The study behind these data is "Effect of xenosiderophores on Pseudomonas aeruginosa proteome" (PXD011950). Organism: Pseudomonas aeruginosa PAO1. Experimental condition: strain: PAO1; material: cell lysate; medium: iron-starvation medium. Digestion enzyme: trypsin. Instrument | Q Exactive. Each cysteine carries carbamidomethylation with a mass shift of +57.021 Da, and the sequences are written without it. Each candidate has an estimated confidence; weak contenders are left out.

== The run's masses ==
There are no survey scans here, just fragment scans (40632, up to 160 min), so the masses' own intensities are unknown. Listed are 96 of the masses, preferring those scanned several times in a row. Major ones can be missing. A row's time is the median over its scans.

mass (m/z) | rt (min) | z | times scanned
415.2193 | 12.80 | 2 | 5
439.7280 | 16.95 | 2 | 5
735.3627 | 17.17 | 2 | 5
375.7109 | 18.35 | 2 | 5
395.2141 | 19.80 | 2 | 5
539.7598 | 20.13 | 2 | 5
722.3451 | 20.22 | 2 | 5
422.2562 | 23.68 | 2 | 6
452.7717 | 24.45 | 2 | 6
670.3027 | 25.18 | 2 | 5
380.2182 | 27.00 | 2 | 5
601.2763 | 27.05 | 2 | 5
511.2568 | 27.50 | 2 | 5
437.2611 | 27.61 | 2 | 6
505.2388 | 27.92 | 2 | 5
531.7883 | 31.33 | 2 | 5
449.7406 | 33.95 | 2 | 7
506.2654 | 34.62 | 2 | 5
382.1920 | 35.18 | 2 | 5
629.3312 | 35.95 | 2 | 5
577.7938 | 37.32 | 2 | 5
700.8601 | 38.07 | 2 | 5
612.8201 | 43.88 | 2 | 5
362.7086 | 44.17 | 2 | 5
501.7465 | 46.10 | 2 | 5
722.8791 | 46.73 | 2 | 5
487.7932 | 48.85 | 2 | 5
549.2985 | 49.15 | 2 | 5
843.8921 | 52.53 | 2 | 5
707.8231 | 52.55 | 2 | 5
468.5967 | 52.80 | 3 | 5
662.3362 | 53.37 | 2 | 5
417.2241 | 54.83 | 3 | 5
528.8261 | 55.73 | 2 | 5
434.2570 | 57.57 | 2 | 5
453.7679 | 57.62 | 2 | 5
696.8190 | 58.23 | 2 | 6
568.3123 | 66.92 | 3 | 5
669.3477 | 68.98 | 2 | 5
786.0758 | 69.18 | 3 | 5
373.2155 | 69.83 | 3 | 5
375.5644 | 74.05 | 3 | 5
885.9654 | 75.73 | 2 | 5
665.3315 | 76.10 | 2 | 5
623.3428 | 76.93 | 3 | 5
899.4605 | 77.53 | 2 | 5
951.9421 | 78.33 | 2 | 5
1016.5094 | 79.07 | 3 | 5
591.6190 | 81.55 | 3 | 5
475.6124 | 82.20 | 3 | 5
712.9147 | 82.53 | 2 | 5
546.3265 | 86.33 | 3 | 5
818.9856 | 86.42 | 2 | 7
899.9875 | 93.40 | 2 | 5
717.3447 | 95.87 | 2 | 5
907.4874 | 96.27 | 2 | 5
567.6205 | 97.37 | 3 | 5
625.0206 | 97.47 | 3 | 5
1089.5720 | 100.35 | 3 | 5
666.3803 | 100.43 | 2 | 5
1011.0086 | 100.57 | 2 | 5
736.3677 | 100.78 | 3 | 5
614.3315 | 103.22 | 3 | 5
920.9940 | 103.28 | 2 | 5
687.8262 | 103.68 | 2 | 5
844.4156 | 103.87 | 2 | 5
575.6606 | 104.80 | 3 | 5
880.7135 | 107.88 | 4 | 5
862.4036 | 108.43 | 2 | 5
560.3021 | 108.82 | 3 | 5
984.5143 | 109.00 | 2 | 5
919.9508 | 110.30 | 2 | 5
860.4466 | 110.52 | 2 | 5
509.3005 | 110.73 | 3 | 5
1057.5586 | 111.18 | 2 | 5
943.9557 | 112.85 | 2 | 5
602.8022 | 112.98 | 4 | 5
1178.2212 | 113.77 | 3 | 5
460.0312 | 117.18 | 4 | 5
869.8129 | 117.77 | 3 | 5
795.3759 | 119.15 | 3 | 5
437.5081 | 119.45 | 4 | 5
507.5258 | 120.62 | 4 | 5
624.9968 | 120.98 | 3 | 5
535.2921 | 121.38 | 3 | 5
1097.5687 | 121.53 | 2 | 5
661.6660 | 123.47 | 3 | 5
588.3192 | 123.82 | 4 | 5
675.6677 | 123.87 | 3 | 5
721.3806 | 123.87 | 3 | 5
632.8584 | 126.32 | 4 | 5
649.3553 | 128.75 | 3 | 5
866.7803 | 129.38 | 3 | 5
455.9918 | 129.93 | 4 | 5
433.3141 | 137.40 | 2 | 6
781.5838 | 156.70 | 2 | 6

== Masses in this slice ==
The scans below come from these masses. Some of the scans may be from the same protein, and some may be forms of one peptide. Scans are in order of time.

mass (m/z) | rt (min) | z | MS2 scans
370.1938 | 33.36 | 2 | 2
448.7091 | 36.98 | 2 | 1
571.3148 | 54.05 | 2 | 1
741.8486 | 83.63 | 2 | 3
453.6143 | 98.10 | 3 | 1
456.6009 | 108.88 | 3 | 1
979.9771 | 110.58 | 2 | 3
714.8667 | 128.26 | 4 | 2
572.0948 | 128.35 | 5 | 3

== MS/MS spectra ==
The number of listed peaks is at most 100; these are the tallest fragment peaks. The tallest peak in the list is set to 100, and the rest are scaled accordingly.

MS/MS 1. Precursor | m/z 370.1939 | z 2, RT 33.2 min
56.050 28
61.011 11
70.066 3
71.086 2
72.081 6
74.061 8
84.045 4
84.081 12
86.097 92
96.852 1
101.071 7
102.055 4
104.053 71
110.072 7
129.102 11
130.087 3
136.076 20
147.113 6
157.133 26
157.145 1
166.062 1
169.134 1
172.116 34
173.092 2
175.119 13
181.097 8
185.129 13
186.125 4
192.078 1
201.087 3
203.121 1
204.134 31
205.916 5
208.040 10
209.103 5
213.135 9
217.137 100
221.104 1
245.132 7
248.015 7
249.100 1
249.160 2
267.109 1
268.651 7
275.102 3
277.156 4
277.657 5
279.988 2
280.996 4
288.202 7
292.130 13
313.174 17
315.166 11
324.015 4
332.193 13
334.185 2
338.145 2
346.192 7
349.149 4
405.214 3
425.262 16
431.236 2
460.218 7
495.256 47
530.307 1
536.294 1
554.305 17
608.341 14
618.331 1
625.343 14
Labelled peaks:
mz,ion
147.113,y1
204.134,y2
495.256,y5
245.132,b2
129.102,y1-H2O
130.087,y1-NH3
186.125,y2-H2O
217.137,a2
292.130,internal-GFS
349.149,internal-GFSG
84.081,immonium K-NH3
86.097,immonium L/I
104.053,immonium M
Plausible peptides: {"LMGFSGK": 0.60}

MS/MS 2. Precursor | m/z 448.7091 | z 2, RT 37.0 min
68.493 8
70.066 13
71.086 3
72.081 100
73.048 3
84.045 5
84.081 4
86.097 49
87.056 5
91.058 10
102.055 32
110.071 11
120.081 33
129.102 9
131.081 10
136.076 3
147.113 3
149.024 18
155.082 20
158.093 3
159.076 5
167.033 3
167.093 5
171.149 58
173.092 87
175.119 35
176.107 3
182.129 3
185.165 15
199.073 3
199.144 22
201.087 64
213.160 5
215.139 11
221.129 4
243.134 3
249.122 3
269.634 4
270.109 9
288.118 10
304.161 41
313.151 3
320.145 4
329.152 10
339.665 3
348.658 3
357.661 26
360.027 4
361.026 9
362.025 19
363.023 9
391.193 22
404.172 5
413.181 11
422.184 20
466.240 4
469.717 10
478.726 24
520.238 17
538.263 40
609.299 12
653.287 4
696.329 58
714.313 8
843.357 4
Labelled peaks:
mz,ion
175.119,y1
304.161,y2
391.193,y3
538.263,y4
269.634,y4(2+)
609.299,y5
696.329,y6
201.087,b2
288.118,b3
158.093,y1-NH3
339.665,y6-H2O(2+)
270.109,b3-H2O
173.092,a2
84.045,immonium E-H2O
102.055,immonium E
120.081,immonium F
Plausible peptides: {"AESAFSER": 0.99}

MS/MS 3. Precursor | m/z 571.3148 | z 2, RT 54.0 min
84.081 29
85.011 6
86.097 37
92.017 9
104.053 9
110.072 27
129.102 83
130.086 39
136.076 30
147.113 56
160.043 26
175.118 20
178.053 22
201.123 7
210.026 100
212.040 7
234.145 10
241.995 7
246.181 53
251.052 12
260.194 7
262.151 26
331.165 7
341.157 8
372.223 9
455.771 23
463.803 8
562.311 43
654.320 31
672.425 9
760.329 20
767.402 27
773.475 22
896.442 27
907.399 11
Labelled peaks:
mz,ion
147.113,y1
246.181,y2
672.425,y6
773.475,y7
455.771,y8(2+)
654.320,b7
767.402,b8
896.442,b9
129.102,y1-H2O
130.086,y1-NH3
562.311,parent-H2O(2+)
84.081,immonium K-NH3
86.097,immonium L/I
110.072,immonium H
Plausible peptides: {"SGSHTALIEVK": 0.99}

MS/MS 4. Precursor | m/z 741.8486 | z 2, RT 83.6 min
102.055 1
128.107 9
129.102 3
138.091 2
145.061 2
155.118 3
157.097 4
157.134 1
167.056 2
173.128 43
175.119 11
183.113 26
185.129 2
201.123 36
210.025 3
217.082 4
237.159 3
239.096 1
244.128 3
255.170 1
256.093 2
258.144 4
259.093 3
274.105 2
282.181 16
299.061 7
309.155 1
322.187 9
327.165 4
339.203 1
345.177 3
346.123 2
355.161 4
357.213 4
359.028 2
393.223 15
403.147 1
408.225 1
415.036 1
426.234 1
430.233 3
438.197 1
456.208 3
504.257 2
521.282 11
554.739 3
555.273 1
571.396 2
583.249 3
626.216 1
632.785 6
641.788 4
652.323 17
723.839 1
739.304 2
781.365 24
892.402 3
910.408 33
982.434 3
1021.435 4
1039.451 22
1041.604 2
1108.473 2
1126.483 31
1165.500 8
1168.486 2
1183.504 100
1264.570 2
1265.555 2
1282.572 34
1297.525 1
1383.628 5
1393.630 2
Labelled peaks:
mz,ion
175.119,y1
322.187,y2
393.223,y3
521.282,y4
652.323,y5
781.365,y6
910.408,y7
1039.451,y8
1126.483,y9
1183.504,y10
1282.572,y11
641.788,y11(2+)
1383.628,y12
201.123,b2
357.213,b4
504.257,y4-NH3
892.402,y7-H2O
1021.435,y8-H2O
1108.473,y9-H2O
554.739,y9-H2O(2+)
1165.500,y10-H2O
583.249,y10-H2O(2+)
1264.570,y11-H2O
1265.555,y11-NH3
632.785,y11-H2O(2+)
183.113,b2-H2O
282.181,b3-H2O
339.203,b4-H2O
426.234,b5-H2O
555.273,b6-H2O
173.128,a2
129.102,internal-VG-CO
145.061,internal-GS
157.097,internal-VG
217.082,internal-SE
244.128,internal-VGS
256.093,internal-GSE-H2O
258.144,internal-TVG
259.093,internal-EE
274.105,internal-GSE
345.177,internal-TVGS
346.123,internal-SEE
403.147,internal-GSEE
102.055,immonium E
Plausible peptides: {"VTVGSEEEMQAFR": 0.99}

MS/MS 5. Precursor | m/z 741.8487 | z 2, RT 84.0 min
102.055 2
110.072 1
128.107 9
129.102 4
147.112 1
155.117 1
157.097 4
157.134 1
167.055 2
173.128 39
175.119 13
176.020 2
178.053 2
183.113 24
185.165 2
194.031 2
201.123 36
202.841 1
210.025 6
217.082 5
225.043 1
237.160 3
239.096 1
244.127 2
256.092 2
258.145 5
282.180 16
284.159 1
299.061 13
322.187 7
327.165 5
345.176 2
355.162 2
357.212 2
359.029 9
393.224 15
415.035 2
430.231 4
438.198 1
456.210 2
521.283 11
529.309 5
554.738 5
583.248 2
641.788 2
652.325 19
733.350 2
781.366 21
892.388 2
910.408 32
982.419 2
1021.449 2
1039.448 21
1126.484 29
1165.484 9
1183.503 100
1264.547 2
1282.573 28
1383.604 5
Same precursor as scan 4 and at about the same time. Shared peaks include scan 4's y5, y6, y7, y8, y9, y10, y11 and y11(2+).
Labelled peaks:
mz,ion
175.119,y1
322.187,y2
393.224,y3
521.283,y4
652.325,y5
781.366,y6
910.408,y7
1039.448,y8
1126.484,y9
1183.503,y10
1282.573,y11
641.788,y11(2+)
201.123,b2
357.212,b4
1021.449,y8-H2O
554.738,y9-H2O(2+)
1165.484,y10-H2O
583.248,y10-H2O(2+)
183.113,b2-H2O
282.180,b3-H2O
173.128,a2
129.102,internal-VG-CO
157.097,internal-VG
217.082,internal-SE
244.127,internal-VGS
258.145,internal-TVG
345.176,internal-TVGS
102.055,immonium E
Plausible peptides: {"VTVGSEEEMQAFR": 0.99}

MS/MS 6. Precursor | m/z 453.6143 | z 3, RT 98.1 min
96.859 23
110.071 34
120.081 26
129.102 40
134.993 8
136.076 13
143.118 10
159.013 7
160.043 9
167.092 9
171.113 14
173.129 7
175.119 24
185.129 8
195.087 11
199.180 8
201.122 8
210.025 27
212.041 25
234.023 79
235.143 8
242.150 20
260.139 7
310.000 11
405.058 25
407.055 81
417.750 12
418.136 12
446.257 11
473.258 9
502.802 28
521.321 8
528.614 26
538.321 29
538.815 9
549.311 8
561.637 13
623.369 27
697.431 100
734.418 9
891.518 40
Labelled peaks:
mz,ion
175.119,y1
697.431,y6
417.750,y7(2+)
891.518,y8
446.257,y8(2+)
502.802,y9(2+)
538.321,y10(2+)
623.369,y12(2+)
171.113,b2
143.118,a2
242.150,internal-GLA
110.071,immonium H
Plausible peptides: {"LGLAIGHPQLLAR": 0.99}

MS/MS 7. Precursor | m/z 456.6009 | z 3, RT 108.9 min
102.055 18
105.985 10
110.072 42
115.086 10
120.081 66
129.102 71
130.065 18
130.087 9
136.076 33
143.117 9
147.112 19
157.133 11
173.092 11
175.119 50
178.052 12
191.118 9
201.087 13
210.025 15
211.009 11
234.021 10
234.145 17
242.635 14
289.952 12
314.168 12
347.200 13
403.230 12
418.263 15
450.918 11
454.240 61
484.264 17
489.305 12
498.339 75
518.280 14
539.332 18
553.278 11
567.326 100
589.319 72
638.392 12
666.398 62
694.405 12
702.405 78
Labelled peaks:
mz,ion
147.112,y1
518.280,y4
589.319,y5
702.405,y6
454.240,b4
567.326,b5
666.398,b6
129.102,y1-H2O
130.087,y1-NH3
539.332,a5
450.918,parent-NH3(3+)
314.168,internal-AEL
102.055,immonium E
Plausible peptides: {"RPAELVIAELEK": 0.99}

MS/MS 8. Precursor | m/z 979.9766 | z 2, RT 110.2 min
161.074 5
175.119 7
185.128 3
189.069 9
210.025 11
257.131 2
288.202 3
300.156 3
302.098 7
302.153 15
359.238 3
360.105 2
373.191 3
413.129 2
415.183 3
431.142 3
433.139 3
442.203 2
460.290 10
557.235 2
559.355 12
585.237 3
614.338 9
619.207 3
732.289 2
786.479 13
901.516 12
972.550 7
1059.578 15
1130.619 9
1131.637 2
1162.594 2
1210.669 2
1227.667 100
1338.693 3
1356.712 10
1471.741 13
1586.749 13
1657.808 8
Labelled peaks:
mz,ion
175.119,y1
288.202,y2
359.238,y3
460.290,y4
559.355,y5
786.479,y7
901.516,y8
972.550,y9
1059.578,y10
1130.619,y11
1227.667,y12
614.338,y12(2+)
1356.712,y13
1471.741,y14
1586.749,y15
1657.808,y16
189.069,b2
302.153,b3
373.191,b4
732.289,b7
1338.693,y13-H2O
585.237,b6-H2O
161.074,a2
185.128,internal-IA
300.156,internal-IAD
302.098,internal-ADD
360.105,internal-DDE
415.183,internal-IADD
431.142,internal-ADDE
Plausible peptides: {"GMIADDEPASADNIVTALR": 0.99}

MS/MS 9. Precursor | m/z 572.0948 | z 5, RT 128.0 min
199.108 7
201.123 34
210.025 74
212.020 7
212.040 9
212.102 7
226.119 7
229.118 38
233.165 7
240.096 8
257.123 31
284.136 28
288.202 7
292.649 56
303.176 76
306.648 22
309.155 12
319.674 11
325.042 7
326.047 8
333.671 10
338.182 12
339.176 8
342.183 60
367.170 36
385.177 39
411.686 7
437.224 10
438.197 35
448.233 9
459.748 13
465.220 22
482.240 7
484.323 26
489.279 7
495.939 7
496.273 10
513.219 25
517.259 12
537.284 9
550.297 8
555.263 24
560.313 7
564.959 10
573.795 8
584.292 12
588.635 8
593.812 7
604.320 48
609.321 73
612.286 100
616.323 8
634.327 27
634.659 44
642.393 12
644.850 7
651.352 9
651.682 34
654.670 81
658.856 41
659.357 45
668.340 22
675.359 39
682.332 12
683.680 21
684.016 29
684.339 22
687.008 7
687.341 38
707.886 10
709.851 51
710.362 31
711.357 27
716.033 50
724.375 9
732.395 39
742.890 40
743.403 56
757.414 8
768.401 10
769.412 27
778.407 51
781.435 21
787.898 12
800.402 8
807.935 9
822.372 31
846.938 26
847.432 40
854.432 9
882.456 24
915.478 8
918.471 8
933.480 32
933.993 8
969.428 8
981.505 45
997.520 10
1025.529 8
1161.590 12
Labelled peaks:
mz,ion
484.323,y4
742.890,y13(2+)
778.407,y14(2+)
846.938,y15(2+)
564.959,y15(3+)
882.456,y16(2+)
588.635,y16(3+)
981.505,y18(2+)
654.670,y18(3+)
683.680,y19(3+)
716.033,y20(3+)
513.219,b5
612.286,b6
306.648,b6(2+)
711.357,b7
584.292,a6
684.016,y19(3+) 13C
847.432,y15(2+) 13C
Plausible peptides: {"FGGHNVVPSPTAHAGLESLRDDDLVPR": 0.90}

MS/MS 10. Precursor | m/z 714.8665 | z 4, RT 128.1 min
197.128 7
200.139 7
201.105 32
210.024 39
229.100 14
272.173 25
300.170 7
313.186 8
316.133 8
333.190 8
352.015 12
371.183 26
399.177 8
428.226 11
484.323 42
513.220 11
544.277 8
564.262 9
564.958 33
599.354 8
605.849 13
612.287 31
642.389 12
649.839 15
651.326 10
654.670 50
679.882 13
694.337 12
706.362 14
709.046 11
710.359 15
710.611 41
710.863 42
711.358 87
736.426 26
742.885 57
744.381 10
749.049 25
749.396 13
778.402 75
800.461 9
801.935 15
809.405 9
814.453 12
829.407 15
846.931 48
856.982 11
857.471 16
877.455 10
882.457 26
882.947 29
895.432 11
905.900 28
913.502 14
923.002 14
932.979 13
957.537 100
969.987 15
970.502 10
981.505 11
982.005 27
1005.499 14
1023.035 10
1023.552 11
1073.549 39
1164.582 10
Same neutral mass as scan 9, in a different charge state and at about the same time. Shared peaks include scan 9's y4, y13(2+), y14(2+), y15(2+), y15(3+), y16(2+), y18(2+) and y18(3+).
Labelled peaks:
mz,ion
272.173,y2
484.323,y4
599.354,y5
829.407,y7
742.885,y13(2+)
778.402,y14(2+)
846.931,y15(2+)
564.958,y15(3+)
882.457,y16(2+)
932.979,y17(2+)
981.505,y18(2+)
654.670,y18(3+)
1073.549,y20(2+)
749.049,y21(3+)
399.177,b4
513.220,b5
612.287,b6
711.358,b7
895.432,b9
1164.582,b12
651.326,b13(2+)
694.337,b7-NH3
1005.499,b20-H2O(2+)
371.183,a4
710.359,parent-H2O(4+)
710.611,parent-NH3(4+)
197.128,internal-VP
313.186,internal-NVV
710.863,parent-NH3(4+) 13C
Plausible peptides: {"FGGHNVVPSPTAHAGLESLRDDDLVPR": 0.99}

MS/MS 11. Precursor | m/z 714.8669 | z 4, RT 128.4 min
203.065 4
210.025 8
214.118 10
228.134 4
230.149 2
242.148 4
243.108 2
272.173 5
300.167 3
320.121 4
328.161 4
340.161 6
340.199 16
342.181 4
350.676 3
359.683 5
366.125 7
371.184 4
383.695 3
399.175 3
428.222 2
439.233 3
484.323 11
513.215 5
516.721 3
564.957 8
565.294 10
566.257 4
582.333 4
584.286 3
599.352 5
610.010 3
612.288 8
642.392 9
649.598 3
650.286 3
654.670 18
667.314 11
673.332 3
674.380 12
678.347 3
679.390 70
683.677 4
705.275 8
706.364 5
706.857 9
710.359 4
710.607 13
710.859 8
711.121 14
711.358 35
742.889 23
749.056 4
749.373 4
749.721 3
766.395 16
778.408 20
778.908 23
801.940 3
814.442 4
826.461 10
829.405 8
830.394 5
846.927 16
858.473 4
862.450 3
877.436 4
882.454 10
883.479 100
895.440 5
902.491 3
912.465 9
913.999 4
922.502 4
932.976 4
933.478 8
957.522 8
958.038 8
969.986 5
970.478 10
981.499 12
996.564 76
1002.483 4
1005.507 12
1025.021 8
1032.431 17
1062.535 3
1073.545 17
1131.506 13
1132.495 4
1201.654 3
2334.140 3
Same neutral mass as scan 9, in a different charge state and at about the same time. The peaks in common include that scan's y13(2+), y14(2+), y15(2+), y15(3+), y16(2+), y18(2+), y18(3+) and y19(3+).
Labelled peaks:
mz,ion
272.173,y2
484.323,y4
599.352,y5
829.405,y7
742.889,y13(2+)
778.408,y14(2+)
846.927,y15(2+)
564.957,y15(3+)
882.454,y16(2+)
932.976,y17(2+)
981.499,y18(2+)
654.670,y18(3+)
1025.021,y19(2+)
683.677,y19(3+)
1073.545,y20(2+)
749.056,y21(3+)
399.175,b4
513.215,b5
612.288,b6
711.358,b7
895.440,b9
582.333,y5-NH3
877.436,b9-H2O
1005.507,b20-H2O(2+)
371.184,a4
710.359,parent-H2O(4+)
710.607,parent-NH3(4+)
242.148,internal-AGL
565.294,y15(3+) 13C
710.859,parent-NH3(4+) 13C
778.908,y14(2+) 13C
933.478,y17(2+) 13C
Plausible peptides: {"FGGHNVVPSPTAHAGLESLRDDDLVPR": 0.99}

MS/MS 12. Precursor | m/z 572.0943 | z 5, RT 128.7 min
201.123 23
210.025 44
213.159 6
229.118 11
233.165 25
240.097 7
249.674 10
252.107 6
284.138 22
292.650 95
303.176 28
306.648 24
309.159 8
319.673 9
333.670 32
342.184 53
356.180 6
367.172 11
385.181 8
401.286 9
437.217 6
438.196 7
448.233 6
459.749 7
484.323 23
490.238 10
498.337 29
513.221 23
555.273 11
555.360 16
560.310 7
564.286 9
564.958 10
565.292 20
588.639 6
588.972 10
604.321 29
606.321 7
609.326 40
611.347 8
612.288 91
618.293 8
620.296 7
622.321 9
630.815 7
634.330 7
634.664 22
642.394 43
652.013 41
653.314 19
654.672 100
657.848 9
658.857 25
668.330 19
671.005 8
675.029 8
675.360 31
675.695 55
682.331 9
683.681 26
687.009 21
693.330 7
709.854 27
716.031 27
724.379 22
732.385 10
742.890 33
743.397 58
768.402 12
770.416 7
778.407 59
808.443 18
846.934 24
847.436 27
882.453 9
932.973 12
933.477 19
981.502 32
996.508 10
The same neutral mass as scan 10, in a different charge state. The peaks in common include scan 10's y13(2+), y14(2+), y15(2+), y15(3+), y16(2+), y17(2+), y18(2+) and y18(3+).
Labelled peaks:
mz,ion
484.323,y4
742.890,y13(2+)
778.407,y14(2+)
846.934,y15(2+)
564.958,y15(3+)
882.453,y16(2+)
588.639,y16(3+)
932.973,y17(2+)
622.321,y17(3+)
981.502,y18(2+)
654.672,y18(3+)
683.681,y19(3+)
716.031,y20(3+)
513.221,b5
612.288,b6
306.648,b6(2+)
356.180,b7(2+)
252.107,internal-GGH
565.292,y15(3+) 13C
588.972,y16(3+) 13C
743.397,y13(2+) 13C
847.436,y15(2+) 13C
933.477,y17(2+) 13C
Plausible peptides: {"FGGHNVVPSPTAHAGLESLRDDDLVPR": 0.90}

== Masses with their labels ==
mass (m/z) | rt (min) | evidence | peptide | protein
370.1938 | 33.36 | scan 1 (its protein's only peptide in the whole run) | LMGFSGK (uncertain) | nuoF, if the peptide is right (rests on one peptide)
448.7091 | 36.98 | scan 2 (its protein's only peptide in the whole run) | AESAFSER | pncB2 (rests on one peptide)
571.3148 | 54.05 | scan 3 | SGSHTALIEVK | Probable peptidase (Q9HZN1)
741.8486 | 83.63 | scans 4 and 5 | VTVGSEEEMQAFR | Probable aminotransferase (Q9I0V2)
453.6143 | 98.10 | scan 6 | LGLAIGHPQLLAR | Probable aminotransferase (Q9I0V2)
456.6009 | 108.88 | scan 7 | RPAELVIAELEK | Probable aminotransferase (Q9I0V2)
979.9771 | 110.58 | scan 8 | GMIADDEPASADNIVTALR | Probable peptidase (Q9HZN1)
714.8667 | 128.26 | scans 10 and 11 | FGGHNVVPSPTAHAGLESLRDDDLVPR | Probable aminotransferase (Q9I0V2)
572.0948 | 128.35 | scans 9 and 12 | FGGHNVVPSPTAHAGLESLRDDDLVPR | Probable aminotransferase (Q9I0V2)

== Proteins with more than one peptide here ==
- Scans 3 and 8: 2 peptides of Probable peptidase (PA2973, Q9HZN1). These scans cover residues 70-99 of its 326 residues.
- Scans 4, 5, 6, 7, 9, 10, 11 and 12: 4 peptides of Probable aminotransferase (PA2531, Q9I0V2). These scans cover residues 239-251, 255-281, 318-329 and 347-359 of its 374 residues.